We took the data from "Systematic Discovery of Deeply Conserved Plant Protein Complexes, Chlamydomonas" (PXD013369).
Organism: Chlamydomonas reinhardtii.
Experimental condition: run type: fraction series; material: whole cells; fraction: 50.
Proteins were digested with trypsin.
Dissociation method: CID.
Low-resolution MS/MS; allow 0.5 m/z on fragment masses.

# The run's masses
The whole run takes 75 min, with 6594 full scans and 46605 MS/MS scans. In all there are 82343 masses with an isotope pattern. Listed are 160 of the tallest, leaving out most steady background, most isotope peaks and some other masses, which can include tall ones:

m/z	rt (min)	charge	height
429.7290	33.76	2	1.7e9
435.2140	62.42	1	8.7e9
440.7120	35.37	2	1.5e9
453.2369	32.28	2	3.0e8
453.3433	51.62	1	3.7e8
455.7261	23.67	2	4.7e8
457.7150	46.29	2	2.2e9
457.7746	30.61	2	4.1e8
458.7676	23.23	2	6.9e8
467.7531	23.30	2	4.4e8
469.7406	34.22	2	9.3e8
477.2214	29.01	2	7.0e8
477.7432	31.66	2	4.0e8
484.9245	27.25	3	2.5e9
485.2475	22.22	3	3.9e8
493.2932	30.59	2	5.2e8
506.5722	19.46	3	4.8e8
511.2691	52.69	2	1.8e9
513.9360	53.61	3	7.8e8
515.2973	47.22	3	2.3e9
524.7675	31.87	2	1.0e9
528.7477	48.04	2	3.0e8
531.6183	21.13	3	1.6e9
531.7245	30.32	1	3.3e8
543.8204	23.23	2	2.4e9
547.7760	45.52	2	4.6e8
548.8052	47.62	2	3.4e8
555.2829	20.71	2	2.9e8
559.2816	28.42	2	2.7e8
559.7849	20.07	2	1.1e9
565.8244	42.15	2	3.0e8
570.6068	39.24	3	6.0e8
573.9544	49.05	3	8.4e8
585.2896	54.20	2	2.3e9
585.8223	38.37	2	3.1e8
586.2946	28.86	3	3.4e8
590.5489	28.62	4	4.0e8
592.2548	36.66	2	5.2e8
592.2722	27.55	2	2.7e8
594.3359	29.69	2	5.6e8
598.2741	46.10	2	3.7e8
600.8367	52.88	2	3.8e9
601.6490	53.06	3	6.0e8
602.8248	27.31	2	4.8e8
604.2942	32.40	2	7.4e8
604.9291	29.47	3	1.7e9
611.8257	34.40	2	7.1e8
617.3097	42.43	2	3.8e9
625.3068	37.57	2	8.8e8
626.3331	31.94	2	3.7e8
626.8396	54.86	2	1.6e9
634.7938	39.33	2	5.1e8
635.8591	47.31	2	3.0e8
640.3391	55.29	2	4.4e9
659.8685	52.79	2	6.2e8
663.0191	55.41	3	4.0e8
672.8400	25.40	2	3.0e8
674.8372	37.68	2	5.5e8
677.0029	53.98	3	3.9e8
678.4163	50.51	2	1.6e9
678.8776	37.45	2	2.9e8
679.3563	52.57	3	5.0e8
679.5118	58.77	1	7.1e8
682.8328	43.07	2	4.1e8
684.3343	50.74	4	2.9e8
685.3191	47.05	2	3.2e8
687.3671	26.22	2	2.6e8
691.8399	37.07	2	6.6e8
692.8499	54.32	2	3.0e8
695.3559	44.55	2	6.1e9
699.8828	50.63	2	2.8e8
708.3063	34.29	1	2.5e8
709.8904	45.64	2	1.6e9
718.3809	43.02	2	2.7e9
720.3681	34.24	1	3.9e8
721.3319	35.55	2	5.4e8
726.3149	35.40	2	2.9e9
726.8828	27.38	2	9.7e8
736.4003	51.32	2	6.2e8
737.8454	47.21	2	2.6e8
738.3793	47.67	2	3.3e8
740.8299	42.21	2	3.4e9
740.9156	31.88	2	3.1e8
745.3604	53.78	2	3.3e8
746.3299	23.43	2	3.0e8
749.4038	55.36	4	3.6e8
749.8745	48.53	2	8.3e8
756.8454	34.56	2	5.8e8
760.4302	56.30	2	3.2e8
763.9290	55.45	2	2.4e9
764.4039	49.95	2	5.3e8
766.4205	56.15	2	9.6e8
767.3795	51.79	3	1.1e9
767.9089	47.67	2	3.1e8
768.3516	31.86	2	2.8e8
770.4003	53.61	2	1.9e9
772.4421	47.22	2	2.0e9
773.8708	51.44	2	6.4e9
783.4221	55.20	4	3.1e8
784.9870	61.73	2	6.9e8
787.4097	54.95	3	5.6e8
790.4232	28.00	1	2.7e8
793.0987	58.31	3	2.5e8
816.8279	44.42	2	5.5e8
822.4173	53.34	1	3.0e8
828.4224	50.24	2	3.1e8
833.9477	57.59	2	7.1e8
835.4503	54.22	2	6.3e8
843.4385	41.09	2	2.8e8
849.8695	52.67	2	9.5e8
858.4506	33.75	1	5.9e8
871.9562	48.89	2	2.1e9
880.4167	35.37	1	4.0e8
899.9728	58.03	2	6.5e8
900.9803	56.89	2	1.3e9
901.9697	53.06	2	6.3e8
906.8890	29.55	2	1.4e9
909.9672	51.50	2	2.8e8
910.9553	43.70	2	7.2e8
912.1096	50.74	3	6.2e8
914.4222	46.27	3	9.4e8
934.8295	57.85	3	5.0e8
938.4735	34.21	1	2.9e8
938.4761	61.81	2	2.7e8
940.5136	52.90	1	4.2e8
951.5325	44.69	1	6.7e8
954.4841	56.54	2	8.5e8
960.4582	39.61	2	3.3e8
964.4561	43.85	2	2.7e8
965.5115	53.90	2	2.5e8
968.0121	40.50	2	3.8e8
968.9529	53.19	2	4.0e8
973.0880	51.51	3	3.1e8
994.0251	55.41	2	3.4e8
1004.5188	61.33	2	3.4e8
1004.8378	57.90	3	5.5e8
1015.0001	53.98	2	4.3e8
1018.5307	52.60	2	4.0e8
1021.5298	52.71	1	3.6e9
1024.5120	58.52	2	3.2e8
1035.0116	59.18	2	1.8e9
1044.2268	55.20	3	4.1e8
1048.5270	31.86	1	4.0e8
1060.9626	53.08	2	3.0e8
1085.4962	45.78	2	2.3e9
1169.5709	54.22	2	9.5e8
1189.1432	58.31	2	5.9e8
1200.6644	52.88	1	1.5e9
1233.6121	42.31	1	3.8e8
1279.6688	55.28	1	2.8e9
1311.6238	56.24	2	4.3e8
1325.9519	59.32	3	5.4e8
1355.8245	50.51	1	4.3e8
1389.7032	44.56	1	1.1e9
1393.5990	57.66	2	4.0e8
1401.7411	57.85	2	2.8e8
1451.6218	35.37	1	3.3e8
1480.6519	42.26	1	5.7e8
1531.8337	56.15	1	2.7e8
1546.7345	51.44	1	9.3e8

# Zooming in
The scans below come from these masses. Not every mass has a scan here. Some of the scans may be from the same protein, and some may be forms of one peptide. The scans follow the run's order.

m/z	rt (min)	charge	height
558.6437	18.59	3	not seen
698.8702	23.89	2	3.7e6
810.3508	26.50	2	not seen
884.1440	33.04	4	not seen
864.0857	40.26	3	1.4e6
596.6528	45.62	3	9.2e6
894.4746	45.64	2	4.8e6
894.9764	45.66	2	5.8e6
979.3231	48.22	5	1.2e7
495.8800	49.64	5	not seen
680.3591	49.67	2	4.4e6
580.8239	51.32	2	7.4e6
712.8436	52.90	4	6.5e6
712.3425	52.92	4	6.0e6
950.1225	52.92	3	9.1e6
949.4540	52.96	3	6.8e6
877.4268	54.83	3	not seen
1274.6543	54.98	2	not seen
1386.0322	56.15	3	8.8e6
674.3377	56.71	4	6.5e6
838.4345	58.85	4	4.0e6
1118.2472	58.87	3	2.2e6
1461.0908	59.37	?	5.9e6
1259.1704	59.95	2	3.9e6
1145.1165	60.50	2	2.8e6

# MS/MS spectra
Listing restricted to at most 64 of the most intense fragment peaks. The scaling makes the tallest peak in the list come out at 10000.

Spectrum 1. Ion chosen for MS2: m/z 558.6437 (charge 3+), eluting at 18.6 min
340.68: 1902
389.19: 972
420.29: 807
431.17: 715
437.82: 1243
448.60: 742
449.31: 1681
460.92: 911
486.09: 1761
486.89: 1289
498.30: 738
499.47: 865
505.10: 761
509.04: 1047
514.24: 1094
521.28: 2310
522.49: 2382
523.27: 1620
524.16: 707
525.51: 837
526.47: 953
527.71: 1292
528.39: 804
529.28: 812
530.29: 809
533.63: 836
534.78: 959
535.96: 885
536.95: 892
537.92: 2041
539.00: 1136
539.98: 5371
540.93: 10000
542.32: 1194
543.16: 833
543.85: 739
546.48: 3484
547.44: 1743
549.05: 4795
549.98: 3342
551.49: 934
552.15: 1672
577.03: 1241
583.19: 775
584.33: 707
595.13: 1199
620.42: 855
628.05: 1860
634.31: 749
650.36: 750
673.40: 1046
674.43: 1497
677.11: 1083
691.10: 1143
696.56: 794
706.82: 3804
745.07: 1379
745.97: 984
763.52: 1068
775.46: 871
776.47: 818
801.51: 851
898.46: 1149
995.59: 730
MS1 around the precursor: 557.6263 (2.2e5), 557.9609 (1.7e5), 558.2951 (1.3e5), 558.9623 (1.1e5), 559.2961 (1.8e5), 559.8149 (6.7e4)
Matches:
- IAAASSSKPAAVVTASSR [0.90]
Source protein: Uncharacterized protein (CHLRE_05g244050v5, A0A2K3DS99)
Matched peaks: 706.82: b16++ | 521.28: y5+ | 628.05: b14++ | 674.43: y14++ | 527.71: b12++ | 620.42: y6+ | 420.29: y4+ | 543.85: y11++ | 431.17: y9++

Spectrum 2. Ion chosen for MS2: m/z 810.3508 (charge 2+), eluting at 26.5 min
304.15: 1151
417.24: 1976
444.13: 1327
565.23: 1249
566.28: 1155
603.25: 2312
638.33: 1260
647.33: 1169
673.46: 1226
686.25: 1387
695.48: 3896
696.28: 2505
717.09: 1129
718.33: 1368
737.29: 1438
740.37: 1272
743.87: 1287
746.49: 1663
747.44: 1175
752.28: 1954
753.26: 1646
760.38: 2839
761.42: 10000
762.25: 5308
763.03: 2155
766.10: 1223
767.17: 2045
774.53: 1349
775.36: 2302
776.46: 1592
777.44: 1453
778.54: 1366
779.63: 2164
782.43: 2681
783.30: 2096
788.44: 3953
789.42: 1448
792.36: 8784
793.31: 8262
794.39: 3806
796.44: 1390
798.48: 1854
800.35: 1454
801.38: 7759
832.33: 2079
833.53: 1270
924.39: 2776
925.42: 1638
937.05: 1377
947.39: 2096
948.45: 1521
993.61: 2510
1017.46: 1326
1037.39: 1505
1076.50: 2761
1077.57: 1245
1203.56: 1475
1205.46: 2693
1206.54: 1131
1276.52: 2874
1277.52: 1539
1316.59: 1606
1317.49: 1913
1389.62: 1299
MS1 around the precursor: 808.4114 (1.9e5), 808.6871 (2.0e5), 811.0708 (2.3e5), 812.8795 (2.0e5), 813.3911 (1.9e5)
Matches:
- MVIAEEDGGDGEGGAGR [0.99]
Source protein: Uncharacterized protein (CHLRE_19g751197v5, A0A2K3CNG0)
Matched peaks: 801.38: precursor-H2O++ | 788.44: b7+ | 695.48: y15++ | 1276.52: y14+ | 760.38: a7+ | 1076.50: y12+ | 1205.46: y13+ | 603.25: y7+ | 775.36: y9+ | 947.39: y11+ | 832.33: y10+ | 417.24: y5+ | 1317.49: b14+ | 1277.52: y14+ isotope | 948.45: y11+ isotope | 1203.56: b12+ | 789.42: b7+ isotope | 718.33: y8+ | 1017.46: b10+ | 1389.62: y15+ | 833.53: y10+ isotope | 1077.57: y12+ isotope | 673.46: b6+ | 1206.54: y13+ isotope

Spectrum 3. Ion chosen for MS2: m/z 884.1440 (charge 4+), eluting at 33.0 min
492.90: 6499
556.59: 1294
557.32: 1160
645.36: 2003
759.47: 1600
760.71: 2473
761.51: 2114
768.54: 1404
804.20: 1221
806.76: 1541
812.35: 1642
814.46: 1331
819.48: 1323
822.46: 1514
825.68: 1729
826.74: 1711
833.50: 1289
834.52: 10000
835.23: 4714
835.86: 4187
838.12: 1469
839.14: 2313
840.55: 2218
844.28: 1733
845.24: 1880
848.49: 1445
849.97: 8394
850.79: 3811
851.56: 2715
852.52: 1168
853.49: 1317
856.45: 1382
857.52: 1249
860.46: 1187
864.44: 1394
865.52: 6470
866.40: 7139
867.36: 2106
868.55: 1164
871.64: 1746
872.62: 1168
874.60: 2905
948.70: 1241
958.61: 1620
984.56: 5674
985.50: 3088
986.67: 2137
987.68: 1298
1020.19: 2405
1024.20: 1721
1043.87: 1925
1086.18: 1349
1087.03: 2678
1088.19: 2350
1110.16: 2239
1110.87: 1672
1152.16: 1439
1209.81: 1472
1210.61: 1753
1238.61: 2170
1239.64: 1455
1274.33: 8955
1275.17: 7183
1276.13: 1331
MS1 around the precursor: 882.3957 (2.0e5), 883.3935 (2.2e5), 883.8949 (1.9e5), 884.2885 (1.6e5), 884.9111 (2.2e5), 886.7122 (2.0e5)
Matches: no peptide assigned

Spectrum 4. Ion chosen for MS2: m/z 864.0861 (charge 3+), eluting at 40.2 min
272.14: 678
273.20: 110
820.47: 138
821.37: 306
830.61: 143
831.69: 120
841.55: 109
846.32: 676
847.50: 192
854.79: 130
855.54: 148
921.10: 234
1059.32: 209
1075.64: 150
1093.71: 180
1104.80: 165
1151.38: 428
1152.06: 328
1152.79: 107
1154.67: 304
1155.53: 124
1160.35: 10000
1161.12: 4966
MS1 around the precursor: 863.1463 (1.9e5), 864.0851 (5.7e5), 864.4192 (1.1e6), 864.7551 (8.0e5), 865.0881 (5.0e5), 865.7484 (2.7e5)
Matches:
- VAIVDFDVHHGNGTQHIFESDPR [0.60]
Source protein: Histone deacetylase domain-containing protein (CHLRE_02g116950v5, A8I2K8), if the peptide is right
Matched peaks: 1160.35: b21++ | 272.14: y2+ | 846.32: y7-NH3+ | 921.10: b17++ | 1059.32: b19++ | 847.50: y7-NH3+ isotope

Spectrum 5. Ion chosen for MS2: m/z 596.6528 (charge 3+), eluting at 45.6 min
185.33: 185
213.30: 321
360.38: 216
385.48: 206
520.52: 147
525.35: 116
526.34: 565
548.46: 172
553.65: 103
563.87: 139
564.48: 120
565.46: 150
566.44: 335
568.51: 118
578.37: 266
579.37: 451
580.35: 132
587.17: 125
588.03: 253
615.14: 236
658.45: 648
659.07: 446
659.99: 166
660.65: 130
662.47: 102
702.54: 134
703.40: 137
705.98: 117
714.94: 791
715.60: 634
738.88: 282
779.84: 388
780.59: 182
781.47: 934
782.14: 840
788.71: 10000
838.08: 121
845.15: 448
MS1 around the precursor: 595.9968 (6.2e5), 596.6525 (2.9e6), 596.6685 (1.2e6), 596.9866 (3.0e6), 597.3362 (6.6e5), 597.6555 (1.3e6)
Matches:
- VLFISVHQDSNYPLR [0.99]
Source protein: Histone deacetylase domain-containing protein (CHLRE_02g116950v5, A8I2K8)
Matched peaks: 788.71: y13++ | 714.94: y12++ | 658.45: y11++ | 845.15: y14++ | 213.30: b2+ | 615.14: y10++ | 360.38: b3+ | 385.48: y3+

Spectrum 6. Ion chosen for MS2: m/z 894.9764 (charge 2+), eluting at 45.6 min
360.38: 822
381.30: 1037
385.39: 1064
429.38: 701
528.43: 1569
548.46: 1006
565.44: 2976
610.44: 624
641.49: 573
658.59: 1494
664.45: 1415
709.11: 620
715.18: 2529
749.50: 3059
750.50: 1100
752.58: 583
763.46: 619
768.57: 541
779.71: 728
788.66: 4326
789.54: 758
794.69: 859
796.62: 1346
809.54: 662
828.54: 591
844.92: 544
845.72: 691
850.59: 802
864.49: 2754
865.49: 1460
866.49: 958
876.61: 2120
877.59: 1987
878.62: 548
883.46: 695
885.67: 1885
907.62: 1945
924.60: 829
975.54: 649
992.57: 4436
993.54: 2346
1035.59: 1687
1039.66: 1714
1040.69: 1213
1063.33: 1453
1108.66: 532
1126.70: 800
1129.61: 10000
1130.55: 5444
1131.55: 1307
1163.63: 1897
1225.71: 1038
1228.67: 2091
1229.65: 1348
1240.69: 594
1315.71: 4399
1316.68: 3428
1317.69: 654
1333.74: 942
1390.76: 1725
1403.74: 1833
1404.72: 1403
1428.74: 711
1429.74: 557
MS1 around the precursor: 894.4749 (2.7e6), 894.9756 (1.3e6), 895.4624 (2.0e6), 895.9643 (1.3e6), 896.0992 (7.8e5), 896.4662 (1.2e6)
Matches:
- VLFISVHQDSNYPLR picked at isotope +1 [0.99]
Source protein: Histone deacetylase domain-containing protein (CHLRE_02g116950v5, A8I2K8)
Matched peaks: 1129.61: y9+ | 1130.55: y9+ isotope | 992.57: y8+ | 1315.71: y11+ | 788.66: y13++ | 1316.68: y11+ isotope | 749.50: y6+ | 565.44: y9++ | 864.49: y7+ | 715.18: y12++ | 993.54: y8+ isotope | 1228.67: y10+ | 907.62: b8-NH3+ | 885.67: precursor-H2O++ | 1403.74: b12+ | 1039.66: b9+ | 658.59: y11++ | 865.49: y7+ isotope | 1404.72: b12+ isotope | 1229.65: y10+ isotope | 796.62: b7+ | 1040.69: b9+ isotope | 750.50: y6+ isotope | 385.39: y3+ | 548.46: y4+ | 924.60: b8+ | 360.38: b3+ | 1126.70: b10+ | 1428.74: y12+ | 975.54: y8-NH3+ | 1240.69: b11+ | 641.49: b6-H2O+ | 1429.74: y12+ isotope | 844.92: y14++ | 768.57: a7+ | 1108.66: b10-H2O+

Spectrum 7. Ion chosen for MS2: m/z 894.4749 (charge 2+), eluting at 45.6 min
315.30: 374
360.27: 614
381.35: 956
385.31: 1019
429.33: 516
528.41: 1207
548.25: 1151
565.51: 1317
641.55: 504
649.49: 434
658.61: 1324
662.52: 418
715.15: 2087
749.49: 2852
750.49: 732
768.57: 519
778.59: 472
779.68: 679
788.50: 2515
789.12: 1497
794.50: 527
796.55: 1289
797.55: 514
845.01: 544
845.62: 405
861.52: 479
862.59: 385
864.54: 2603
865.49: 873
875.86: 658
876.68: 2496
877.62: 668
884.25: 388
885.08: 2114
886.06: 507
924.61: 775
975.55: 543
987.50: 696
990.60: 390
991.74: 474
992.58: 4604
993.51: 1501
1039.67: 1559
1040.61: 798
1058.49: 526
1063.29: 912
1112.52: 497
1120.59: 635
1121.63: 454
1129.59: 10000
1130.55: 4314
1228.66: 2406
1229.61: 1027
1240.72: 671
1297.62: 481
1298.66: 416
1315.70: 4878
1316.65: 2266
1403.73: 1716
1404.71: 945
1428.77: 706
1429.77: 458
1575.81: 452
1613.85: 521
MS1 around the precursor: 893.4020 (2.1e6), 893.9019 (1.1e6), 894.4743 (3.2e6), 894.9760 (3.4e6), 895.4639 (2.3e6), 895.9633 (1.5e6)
Same neutral mass as scan 5, in a different charge state and at about the same time. Shared peaks include scan 5's b3+, y3+, y11++, y12++, y13++ and y14++.
Matches:
- VLFISVHQDSNYPLR [0.99]
Source protein: Histone deacetylase domain-containing protein (CHLRE_02g116950v5, A8I2K8)
Matched peaks: 1129.59: y9+ | 1315.70: y11+ | 992.58: y8+ | 1130.55: y9+ isotope | 749.49: y6+ | 864.54: y7+ | 788.50: y13++ | 1228.66: y10+ | 1316.65: y11+ isotope | 715.15: y12++ | 1403.73: b12+ | 1039.67: b9+ | 993.51: y8+ isotope | 658.61: y11++ | 565.51: y9++ | 796.55: b7+ | 548.25: y4+ | 1229.61: y10+ isotope | 385.31: y3+ | 1404.71: b12+ isotope | 865.49: y7+ isotope | 1040.61: b9+ isotope | 924.61: b8+ | 750.49: y6+ isotope | 1428.77: y12+ | 1240.72: b11+ | 360.27: b3+ | 845.01: y14++ | 975.55: y8-NH3+ | 1613.85: b14+ | 768.57: a7+ | 797.55: b7+ isotope | 641.55: b6-H2O+ | 1112.52: y9-NH3+ | 1297.62: y11-H2O+ | 778.59: b7-H2O+ | 1429.77: y12+ isotope | 1575.81: y13+ | 662.52: y5+

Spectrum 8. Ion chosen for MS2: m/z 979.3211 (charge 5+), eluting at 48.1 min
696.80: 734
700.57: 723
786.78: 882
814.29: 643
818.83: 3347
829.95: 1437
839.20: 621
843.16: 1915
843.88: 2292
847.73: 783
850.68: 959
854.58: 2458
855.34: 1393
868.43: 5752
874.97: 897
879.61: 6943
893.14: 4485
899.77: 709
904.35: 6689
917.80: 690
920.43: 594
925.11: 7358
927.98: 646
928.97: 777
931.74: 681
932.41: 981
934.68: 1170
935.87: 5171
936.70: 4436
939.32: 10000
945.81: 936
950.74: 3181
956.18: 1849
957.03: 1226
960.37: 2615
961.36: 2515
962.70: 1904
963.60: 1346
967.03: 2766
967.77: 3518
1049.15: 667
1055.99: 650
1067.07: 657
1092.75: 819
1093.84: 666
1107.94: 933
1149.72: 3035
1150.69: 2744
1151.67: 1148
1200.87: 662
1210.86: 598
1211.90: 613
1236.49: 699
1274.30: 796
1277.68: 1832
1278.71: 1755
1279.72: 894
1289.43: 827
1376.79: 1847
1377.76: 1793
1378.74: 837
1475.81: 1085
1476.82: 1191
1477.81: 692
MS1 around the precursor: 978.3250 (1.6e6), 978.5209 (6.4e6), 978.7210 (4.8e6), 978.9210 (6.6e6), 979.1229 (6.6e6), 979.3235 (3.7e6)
Matches: unassigned

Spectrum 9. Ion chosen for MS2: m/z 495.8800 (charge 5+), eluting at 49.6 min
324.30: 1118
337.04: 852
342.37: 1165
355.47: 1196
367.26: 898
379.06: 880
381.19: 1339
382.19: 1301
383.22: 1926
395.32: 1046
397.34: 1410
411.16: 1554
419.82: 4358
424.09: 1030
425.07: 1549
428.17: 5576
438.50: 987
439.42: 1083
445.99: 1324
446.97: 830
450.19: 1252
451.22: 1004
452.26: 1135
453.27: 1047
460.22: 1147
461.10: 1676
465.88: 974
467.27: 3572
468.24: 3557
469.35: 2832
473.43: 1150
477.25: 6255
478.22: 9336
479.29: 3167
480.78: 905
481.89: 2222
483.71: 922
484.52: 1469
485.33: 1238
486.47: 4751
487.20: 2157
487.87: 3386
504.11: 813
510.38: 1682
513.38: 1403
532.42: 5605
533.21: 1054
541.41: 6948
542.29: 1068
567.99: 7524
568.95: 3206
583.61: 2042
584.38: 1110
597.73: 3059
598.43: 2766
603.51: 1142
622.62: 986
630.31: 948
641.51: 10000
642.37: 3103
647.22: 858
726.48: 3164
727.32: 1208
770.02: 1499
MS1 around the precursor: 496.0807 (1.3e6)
Matches:
- RFHGLVQVSGLFDQLQHLKPR [0.99]
Source protein: Histone deacetylase domain-containing protein (CHLRE_02g116950v5, A8I2K8)
Matched peaks: 641.51: y10++ | 567.99: y9++ | 541.41: b10++ | 428.17: y10+++ | 486.47: b13+++ | 419.82: b7++ | 726.48: y12++ | 597.73: b11++ | 770.02: y13++ | 513.38: y4+

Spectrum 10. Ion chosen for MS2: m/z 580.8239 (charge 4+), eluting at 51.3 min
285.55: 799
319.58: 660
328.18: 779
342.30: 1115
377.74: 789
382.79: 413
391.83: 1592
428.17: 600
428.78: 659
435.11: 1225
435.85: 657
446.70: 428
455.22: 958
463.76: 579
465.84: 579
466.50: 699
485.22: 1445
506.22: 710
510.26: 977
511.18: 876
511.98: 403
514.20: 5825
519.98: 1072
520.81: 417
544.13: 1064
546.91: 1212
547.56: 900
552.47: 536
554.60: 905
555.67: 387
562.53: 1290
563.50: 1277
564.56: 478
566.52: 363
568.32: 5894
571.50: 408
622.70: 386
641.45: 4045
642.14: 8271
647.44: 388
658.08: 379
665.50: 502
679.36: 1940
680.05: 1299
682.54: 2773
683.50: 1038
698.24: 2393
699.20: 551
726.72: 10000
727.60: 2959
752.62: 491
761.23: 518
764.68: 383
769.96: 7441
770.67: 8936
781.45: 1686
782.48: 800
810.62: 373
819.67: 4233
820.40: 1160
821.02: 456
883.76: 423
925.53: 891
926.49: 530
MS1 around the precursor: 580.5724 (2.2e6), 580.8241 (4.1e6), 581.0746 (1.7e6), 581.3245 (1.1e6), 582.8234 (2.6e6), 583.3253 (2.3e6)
Matches:
- FHGLVQVSGLFDQLQHLKPR picked at isotope +1 [0.98]
Source protein: Histone deacetylase domain-containing protein (CHLRE_02g116950v5, A8I2K8)
Matched peaks: 726.72: y12++ | 769.96: y13++ | 819.67: y14++ | 641.45: y10++ | 682.54: b6+ | 698.24: y11++ | 679.36: y18+++ | 781.45: b7+ | 435.11: b8++ | 546.91: y14+++ | 342.30: b3+ | 519.98: b10++ | 683.50: b6+ isotope | 455.22: b4+ | 554.60: b5+ | 925.53: b9+ | 782.48: b7+ isotope | 926.49: b9+ isotope | 665.50: b6-NH3+ | 883.76: y15++ | 555.67: b5+ isotope

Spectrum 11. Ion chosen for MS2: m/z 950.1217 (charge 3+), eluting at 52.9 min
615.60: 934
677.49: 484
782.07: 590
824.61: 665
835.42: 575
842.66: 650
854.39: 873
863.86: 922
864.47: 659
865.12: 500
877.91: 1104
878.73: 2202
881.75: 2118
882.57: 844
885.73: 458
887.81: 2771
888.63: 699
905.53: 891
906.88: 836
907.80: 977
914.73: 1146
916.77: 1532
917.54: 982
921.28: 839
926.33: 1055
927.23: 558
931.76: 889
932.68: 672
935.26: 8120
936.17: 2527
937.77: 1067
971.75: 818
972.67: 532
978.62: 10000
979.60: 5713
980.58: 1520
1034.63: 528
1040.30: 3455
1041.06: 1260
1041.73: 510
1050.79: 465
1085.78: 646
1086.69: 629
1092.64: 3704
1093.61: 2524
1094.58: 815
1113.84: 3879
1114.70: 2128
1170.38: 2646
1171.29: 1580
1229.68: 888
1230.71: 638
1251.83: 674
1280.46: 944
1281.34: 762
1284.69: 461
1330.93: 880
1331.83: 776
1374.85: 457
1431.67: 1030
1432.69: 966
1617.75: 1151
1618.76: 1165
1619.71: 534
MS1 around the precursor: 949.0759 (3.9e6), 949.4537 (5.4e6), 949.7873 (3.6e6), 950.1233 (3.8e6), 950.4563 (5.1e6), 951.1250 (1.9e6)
Matches:
- VSTGYLFHESYFWHNPGFIQNFR picked at isotope +2 [0.60]
- VSTGYLFHESYFWHN[Deamidated]PGFIQNFR picked at isotope +1 [0.35]
Source protein: Histone deacetylase domain-containing protein (CHLRE_02g116950v5, A8I2K8)
Matched peaks for the first candidate: 978.62: y8+ | 935.26: b15++ | 979.60: y8+ isotope | 1113.84: y17++ | 1092.64: y9+ | 1040.30: y16++ | 887.81: y21+++ | 1170.38: y18++ | 1093.61: y9+ isotope | 881.75: y7+ or y21-H2O+++ | 916.77: y22+++ | 1618.76: b13+ isotope | 1617.75: b13+ | 877.91: b14++ | 1431.67: b12+ | 1432.69: b12+ isotope | 1280.46: y20++ | 615.60: y10++ | 863.86: y13++ | 905.53: b8+ | 1229.68: y10+ | 1330.93: y21++ | 906.88: y14++ | 971.75: y15++ | 1251.83: y19++ | 824.61: y6+ | 864.47: y7-NH3+ | 1085.78: b18++ | 1230.71: y10+ isotope | 782.07: y12++ | 1034.63: b9+ | 677.49: y5+ | 1284.69: b11+

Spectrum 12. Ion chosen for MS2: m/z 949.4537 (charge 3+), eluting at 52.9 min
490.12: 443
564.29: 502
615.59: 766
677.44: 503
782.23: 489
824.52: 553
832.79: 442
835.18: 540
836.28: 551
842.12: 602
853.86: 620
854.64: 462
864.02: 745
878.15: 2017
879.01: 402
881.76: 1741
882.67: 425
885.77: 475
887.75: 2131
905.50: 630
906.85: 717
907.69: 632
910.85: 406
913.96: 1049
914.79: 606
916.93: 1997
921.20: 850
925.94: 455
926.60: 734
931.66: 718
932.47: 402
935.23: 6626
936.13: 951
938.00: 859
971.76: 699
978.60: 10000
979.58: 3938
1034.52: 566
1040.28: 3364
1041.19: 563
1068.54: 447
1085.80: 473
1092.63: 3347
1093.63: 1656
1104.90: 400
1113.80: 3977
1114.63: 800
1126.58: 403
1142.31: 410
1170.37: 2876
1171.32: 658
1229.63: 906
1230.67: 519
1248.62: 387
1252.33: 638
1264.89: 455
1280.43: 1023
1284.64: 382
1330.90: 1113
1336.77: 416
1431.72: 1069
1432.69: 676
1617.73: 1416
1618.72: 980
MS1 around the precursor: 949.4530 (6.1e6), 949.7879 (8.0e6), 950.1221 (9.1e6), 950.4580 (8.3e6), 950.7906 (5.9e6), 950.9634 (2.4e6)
Matches:
- VSTGYLFHESYFWHNPGFIQNFR [0.99]
Source protein: Histone deacetylase domain-containing protein (CHLRE_02g116950v5, A8I2K8)
Matched peaks: 978.60: y8+ | 935.23: b15++ | 1113.80: y17++ | 979.58: y8+ isotope | 1040.28: y16++ | 1092.63: y9+ | 1170.37: y18++ | 887.75: y21+++ | 878.15: b14++ | 916.93: y22+++ | 1617.73: b13+ | 1330.90: y21++ | 1431.72: b12+ | 1280.43: y20++ | 1618.72: b13+ isotope | 1229.63: y10+ | 971.76: y15++ | 1432.69: b12+ isotope | 905.50: b8+ | 1034.52: b9+ | 824.52: y6+ | 1230.67: y10+ isotope | 677.44: y5+ | 564.29: y4+ | 925.94: b15-H2O++ | 1336.77: b22++ | 1142.31: b19++ | 1284.64: b11+

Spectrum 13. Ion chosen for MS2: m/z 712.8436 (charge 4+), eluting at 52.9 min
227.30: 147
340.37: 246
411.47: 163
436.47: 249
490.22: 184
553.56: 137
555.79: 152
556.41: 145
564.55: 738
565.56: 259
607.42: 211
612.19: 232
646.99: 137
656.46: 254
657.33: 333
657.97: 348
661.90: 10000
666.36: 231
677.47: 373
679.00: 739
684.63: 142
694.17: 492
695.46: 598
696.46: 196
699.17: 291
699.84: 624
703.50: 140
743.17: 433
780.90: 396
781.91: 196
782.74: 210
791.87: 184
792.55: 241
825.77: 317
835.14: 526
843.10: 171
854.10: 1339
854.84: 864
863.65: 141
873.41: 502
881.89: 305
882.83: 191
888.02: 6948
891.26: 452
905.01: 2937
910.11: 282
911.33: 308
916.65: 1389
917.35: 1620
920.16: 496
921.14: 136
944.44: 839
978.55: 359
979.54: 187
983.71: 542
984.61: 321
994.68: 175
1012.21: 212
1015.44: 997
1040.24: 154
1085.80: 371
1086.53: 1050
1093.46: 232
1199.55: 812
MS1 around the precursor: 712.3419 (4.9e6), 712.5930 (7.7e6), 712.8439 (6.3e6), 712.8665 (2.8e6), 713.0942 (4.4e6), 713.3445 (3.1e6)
Matches:
- VSTGYLFHESYFWHNPGFIQNFR picked at isotope +2 [0.98]
Source protein: Histone deacetylase domain-containing protein (CHLRE_02g116950v5, A8I2K8)
Matched peaks: 916.65: y22+++ | 854.10: y20+++ | 854.84: y13-NH3++ or y13-H2O++ | 564.55: y4+ | 983.71: b16++ | 677.47: y5+ | 1085.80: b18++ | 978.55: y8+ | 565.56: y4+ isotope | 436.47: y3+ | 1012.21: b17++ | 979.54: y8+ isotope

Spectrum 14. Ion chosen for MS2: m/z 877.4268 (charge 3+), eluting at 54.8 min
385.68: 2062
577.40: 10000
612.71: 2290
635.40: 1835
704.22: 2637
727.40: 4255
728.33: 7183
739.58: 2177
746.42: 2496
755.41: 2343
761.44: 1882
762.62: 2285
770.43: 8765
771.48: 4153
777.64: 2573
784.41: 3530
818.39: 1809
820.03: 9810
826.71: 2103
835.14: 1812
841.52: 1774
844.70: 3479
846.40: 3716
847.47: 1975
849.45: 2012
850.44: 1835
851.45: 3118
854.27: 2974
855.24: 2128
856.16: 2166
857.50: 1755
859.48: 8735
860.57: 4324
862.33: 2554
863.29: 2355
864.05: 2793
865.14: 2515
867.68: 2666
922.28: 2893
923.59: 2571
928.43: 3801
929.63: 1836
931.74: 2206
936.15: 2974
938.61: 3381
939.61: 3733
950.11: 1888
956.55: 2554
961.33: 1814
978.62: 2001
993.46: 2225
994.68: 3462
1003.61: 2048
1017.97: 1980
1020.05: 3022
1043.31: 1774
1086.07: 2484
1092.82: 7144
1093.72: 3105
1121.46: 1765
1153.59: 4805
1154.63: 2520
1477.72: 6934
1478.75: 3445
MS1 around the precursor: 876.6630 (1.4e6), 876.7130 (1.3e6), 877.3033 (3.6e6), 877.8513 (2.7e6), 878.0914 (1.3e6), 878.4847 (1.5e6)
Matches:
- DGTMLLEFATANAAAPGAGSGPAGNVNR [0.90]
Source protein: Uncharacterized protein (CHLRE_02g091550v5, A8I9A1)
Matched peaks: 577.40: y13++ | 1477.72: b15+ | 1153.59: y13+ | 727.40: y7+ | 928.43: y10+ | 784.41: y8+ | 1478.75: b15+ isotope | 936.15: y21++ | 862.33: y20++ | 1154.63: y13+ isotope | 612.71: y14++ | 739.58: b15++ | 978.62: b9+

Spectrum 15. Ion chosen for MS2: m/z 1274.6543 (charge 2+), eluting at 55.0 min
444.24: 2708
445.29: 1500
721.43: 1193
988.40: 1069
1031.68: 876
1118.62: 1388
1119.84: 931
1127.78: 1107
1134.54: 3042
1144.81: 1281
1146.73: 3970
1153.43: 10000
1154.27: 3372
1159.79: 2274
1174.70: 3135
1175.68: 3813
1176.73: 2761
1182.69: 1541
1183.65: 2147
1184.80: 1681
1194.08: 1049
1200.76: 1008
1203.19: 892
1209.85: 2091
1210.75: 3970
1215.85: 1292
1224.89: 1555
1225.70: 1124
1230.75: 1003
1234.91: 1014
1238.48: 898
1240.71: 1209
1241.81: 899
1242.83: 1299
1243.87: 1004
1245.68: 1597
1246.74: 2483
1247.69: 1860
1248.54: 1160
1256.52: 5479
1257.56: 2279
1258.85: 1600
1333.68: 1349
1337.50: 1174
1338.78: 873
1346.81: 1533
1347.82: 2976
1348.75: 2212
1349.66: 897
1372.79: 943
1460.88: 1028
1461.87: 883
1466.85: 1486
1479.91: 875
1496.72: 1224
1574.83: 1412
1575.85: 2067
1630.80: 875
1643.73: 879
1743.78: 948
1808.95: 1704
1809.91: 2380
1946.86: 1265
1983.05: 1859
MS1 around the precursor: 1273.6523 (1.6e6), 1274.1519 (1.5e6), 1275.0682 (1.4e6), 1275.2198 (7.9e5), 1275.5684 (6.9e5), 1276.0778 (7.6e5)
Matches:
- QLPDGNISFNLTAGPEN[Deamidated]FSVPVTK picked at isotope +2 [0.55]
- QLPDGNISFN[Deamidated]LTAGPENFSVPVTK picked at isotope +2 [0.15]
Source protein: Uncharacterized protein (CHLRE_02g091550v5, A8I9A1), if the peptide is right
Matched peaks for the first candidate: 1153.43: y22++ | 1175.68: y11+ | 1347.82: y13+ | 1176.73: y11+ isotope | 444.24: y4+ | 1246.74: y12+ | 1348.75: y13+ isotope | 1209.85: y23++ | 1247.69: y12+ isotope | 1808.95: y17+ | 1182.69: b11-NH3+ | 1574.83: y15+ | 1118.62: y10+ | 721.43: b7-NH3+ | 1460.88: y14+ | 1461.87: y14+ isotope

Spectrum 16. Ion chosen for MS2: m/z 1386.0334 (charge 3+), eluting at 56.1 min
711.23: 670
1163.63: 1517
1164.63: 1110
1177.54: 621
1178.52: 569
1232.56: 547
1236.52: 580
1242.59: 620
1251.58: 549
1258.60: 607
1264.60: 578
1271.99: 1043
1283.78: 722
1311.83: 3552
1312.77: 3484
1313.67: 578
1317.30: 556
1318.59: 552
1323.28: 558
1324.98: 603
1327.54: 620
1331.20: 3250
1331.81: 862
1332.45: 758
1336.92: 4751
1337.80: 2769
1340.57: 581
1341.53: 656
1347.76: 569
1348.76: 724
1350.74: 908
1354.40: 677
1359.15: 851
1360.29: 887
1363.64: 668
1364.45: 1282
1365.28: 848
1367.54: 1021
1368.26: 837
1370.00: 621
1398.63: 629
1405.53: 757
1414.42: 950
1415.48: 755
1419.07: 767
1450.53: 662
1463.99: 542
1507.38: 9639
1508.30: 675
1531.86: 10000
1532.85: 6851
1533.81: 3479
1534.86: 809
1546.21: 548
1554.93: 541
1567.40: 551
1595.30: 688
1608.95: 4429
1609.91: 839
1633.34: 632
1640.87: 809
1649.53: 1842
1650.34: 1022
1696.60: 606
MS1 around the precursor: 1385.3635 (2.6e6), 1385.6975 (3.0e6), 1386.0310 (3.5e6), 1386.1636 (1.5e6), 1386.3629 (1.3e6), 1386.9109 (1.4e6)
Matches: unassigned

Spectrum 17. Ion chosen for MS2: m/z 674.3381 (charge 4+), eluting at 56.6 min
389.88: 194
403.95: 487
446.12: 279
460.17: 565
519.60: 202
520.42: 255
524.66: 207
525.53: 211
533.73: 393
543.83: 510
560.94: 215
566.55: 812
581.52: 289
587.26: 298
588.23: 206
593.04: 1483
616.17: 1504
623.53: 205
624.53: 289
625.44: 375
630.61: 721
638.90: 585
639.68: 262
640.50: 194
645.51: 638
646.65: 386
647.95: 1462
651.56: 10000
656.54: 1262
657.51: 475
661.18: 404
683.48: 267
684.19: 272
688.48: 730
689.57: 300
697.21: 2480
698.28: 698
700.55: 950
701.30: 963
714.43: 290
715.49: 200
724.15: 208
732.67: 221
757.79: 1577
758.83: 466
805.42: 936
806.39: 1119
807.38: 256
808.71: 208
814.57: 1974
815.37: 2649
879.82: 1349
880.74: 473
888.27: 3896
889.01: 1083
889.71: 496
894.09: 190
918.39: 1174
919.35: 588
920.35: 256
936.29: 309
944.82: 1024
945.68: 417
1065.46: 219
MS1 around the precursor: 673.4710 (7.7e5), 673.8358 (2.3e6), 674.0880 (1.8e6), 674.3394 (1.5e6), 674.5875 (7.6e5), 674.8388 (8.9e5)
Matches:
- DHGMGFC[Carbamidomethyl]IFNNVAVAAAHALAAHGLK picked at isotope +2 [0.70]
- DHGMGFC[Carbamidomethyl]IFNN[Deamidated]VAVAAAHALAAHGLK picked at isotope +1 [0.05]
Source protein: Histone deacetylase domain-containing protein (CHLRE_02g116950v5, A8I2K8), if the peptide is right
Matched peaks for the first candidate: 888.27: y18++ | 697.21: b12++ | 814.57: y17++ or y24+++ | 757.79: y16++ | 918.39: b8+ | 944.82: y19++ | 700.55: y15++ | 805.42: b7+ | 919.35: b8+ isotope | 1065.46: b9+ | 525.53: y5+

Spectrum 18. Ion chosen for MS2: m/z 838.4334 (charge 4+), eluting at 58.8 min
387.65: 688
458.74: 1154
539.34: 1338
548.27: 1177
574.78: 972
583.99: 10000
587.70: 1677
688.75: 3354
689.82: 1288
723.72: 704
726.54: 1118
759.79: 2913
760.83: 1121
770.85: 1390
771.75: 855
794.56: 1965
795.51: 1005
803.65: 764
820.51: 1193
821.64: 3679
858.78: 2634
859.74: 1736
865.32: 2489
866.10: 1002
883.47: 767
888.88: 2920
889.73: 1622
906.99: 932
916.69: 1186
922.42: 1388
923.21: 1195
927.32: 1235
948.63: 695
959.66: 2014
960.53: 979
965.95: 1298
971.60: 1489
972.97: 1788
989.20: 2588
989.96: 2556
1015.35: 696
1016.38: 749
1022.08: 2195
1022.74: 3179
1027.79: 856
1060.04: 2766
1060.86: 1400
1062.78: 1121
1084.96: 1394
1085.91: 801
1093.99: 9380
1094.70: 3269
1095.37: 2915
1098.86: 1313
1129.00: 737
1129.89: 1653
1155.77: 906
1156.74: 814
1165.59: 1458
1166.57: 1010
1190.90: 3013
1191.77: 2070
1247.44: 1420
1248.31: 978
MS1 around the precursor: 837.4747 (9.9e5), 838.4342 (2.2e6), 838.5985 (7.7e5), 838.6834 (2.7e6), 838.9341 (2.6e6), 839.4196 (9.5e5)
Matches:
- GHHTAGDVATFAPGGYEIASLAAGGAIVATEAVLR [0.99]
Source protein: Histone deacetylase domain-containing protein (CHLRE_02g116950v5, A8I2K8)
Matched peaks: 1093.99: y23++ | 688.75: y6+ | 1094.70: b11+ | 1190.90: b26++ | 759.79: y7+ | 1060.04: b34+++ | 858.78: y8+ | 859.74: y8+ isotope | 587.70: y5+ | 1247.44: b27++ | 770.85: b16++ or b25+++ | 689.82: y6+ isotope | 927.32: b19++ | 458.74: y4+ | 760.83: y7+ isotope | 1062.78: b22++ | 906.99: y19++ | 387.65: y3+

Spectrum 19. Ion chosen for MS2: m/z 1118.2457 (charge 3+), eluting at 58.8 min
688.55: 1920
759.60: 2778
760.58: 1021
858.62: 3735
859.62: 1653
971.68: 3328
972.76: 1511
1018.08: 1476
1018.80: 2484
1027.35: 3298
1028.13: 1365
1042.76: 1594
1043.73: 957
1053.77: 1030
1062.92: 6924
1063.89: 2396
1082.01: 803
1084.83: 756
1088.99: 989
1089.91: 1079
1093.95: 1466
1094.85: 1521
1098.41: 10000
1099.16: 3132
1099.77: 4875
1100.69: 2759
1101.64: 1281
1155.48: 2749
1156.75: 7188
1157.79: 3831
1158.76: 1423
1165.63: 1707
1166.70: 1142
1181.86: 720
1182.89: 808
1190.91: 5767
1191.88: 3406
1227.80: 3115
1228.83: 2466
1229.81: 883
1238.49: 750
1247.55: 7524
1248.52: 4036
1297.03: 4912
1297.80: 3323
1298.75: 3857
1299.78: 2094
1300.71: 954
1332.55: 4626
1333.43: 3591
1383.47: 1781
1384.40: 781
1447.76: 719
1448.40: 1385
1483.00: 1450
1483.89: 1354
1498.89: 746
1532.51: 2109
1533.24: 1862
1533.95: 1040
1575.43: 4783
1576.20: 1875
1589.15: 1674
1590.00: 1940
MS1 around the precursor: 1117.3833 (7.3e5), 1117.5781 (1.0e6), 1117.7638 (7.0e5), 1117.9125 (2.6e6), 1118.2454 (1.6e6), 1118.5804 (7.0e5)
Matches:
- GHHTAGDVATFAPGGYEIASLAAGGAIVATEAVLR picked at isotope +2 [0.90]
Source protein: Histone deacetylase domain-containing protein (CHLRE_02g116950v5, A8I2K8)
Matched peaks: 1098.41: b23++ | 1247.55: b27++ | 1156.75: y12+ | 1062.92: b22++ | 1190.91: b26++ | 1297.03: b28++ | 1099.77: y11+ | 1332.55: b29++ | 1298.75: y14+ | 1157.79: y12+ isotope | 858.62: y8+ | 971.68: y9+ | 1027.35: b21++ | 1227.80: y13+ | 759.60: y7+ | 1100.69: y11+ isotope | 1228.83: y13+ isotope | 1532.51: b33++ | 1299.78: y14+ isotope | 688.55: y6+ | 1165.63: b12+ | 1589.15: b34++ | 859.62: y8+ isotope | 1042.76: y10+ | 972.76: y9+ isotope | 1018.08: b21-H2O++ | 1093.95: y23++ | 1483.00: b32++ | 1166.70: b12+ isotope | 760.58: y7+ isotope | 1043.73: y10+ isotope | 1084.83: y23-H2O++ | 1498.89: y16+ | 1181.86: b26-H2O++

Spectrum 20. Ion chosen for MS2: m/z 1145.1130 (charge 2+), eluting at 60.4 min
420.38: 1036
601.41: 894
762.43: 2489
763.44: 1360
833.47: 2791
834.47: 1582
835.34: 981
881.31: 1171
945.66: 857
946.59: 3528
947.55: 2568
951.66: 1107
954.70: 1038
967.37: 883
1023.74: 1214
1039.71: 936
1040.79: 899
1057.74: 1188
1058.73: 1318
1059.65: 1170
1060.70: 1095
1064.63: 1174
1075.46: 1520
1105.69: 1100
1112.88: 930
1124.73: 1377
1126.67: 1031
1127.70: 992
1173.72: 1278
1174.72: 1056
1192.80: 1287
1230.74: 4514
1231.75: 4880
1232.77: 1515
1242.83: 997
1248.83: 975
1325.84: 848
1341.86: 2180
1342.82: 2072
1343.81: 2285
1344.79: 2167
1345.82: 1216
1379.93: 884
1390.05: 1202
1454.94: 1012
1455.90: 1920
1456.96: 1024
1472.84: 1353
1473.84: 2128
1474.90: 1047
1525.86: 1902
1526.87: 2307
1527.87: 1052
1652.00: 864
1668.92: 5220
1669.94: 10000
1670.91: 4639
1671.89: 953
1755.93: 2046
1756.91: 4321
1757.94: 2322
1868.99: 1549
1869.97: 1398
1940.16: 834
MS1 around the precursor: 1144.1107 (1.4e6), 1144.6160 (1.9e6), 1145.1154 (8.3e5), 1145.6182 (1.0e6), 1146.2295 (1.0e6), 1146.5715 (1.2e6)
Matches:
- VTFALSPVELGNILAGDAVASDK picked at isotope +2 [0.60]
- VTFALSPVELGN[Deamidated]ILAGDAVASDK picked at isotope +1 [0.40]
Source protein: Uncharacterized protein (CHLRE_02g091550v5, A8I9A1)
Matched peaks for the first candidate: 1669.94: a17+ | 1668.92: y17+ | 1230.74: y13+ | 946.59: y10+ | 833.47: y9+ | 947.55: y10+ isotope | 762.43: y8+ | 1343.81: y14+ | 1341.86: b13+ | 1344.79: y14+ isotope | 1342.82: b13+ isotope | 1755.93: y18+ | 1525.86: b15+ | 834.47: y9+ isotope | 1868.99: y19+ | 1869.97: y19+ isotope | 763.44: y8+ isotope | 1472.84: y15+ | 1173.72: y12+ | 1057.74: b10+ | 1059.65: y11+ | 1174.72: y12+ isotope | 420.38: y4+ | 1454.94: b14+ | 1039.71: b10-H2O+ | 601.41: b6-H2O+ | 1940.16: y20+

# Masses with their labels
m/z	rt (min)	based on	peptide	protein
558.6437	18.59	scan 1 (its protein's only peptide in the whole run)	IAAASSSKPAAVVTASSR	Uncharacterized protein (A0A2K3DS99) (rests on one peptide)
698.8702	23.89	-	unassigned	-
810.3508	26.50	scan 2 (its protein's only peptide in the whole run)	MVIAEEDGGDGEGGAGR	Uncharacterized protein (A0A2K3CNG0) (rests on one peptide)
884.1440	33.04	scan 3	unassigned	-
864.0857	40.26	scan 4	VAIVDFDVHHGNGTQHIFESDPR (uncertain)	Histone deacetylase domain-containing protein (A8I2K8), if the peptide is right
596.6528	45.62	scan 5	VLFISVHQDSNYPLR	Histone deacetylase domain-containing protein (A8I2K8)
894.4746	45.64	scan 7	VLFISVHQDSNYPLR	Histone deacetylase domain-containing protein (A8I2K8)
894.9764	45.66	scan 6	VLFISVHQDSNYPLR picked at isotope +1	Histone deacetylase domain-containing protein (A8I2K8)
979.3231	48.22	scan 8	unassigned	-
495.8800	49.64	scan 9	RFHGLVQVSGLFDQLQHLKPR	Histone deacetylase domain-containing protein (A8I2K8)
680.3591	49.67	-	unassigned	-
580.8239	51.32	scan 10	FHGLVQVSGLFDQLQHLKPR picked at isotope +1	Histone deacetylase domain-containing protein (A8I2K8)
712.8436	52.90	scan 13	VSTGYLFHESYFWHNPGFIQNFR picked at isotope +2	Histone deacetylase domain-containing protein (A8I2K8)
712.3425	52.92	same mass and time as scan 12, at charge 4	VSTGYLFHESYFWHNPGFIQNFR	Histone deacetylase domain-containing protein (A8I2K8)
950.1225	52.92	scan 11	VSTGYLFHESYFWHNPGFIQNFR picked at isotope +2 (uncertain)	Histone deacetylase domain-containing protein (A8I2K8)
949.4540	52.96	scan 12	VSTGYLFHESYFWHNPGFIQNFR	Histone deacetylase domain-containing protein (A8I2K8)
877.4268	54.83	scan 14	DGTMLLEFATANAAAPGAGSGPAGNVNR	Uncharacterized protein (A8I9A1)
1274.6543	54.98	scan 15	QLPDGNISFNLTAGPEN[Deamidated]FSVPVTK picked at isotope +2 (uncertain)	Uncharacterized protein (A8I9A1), if the peptide is right
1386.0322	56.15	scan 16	unassigned	-
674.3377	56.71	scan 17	DHGMGFC[Carbamidomethyl]IFNNVAVAAAHALAAHGLK picked at isotope +2 (uncertain)	Histone deacetylase domain-containing protein (A8I2K8), if the peptide is right
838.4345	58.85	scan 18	GHHTAGDVATFAPGGYEIASLAAGGAIVATEAVLR	Histone deacetylase domain-containing protein (A8I2K8)
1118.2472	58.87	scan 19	GHHTAGDVATFAPGGYEIASLAAGGAIVATEAVLR picked at isotope +2	Histone deacetylase domain-containing protein (A8I2K8)
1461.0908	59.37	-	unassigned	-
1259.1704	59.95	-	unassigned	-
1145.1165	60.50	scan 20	VTFALSPVELGNILAGDAVASDK picked at isotope +2 (uncertain)	Uncharacterized protein (A8I9A1)

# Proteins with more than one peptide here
- Scans 5, 6, 7, 9, 10, 11, 12, 13, 18 and 19: 5 peptides of Histone deacetylase domain-containing protein (CHLRE_02g116950v5, A8I2K8). These scans cover residues 7-29, 46-66, 95-129 and 199-213 of its 384 residues. Scans 4 and 17 may belong here too.
- Scans 14 and 20: 2 peptides of Uncharacterized protein (CHLRE_02g091550v5, A8I9A1). These scans cover residues 108-135 and 143-165 of its 238 residues. Scan 15 may belong here too.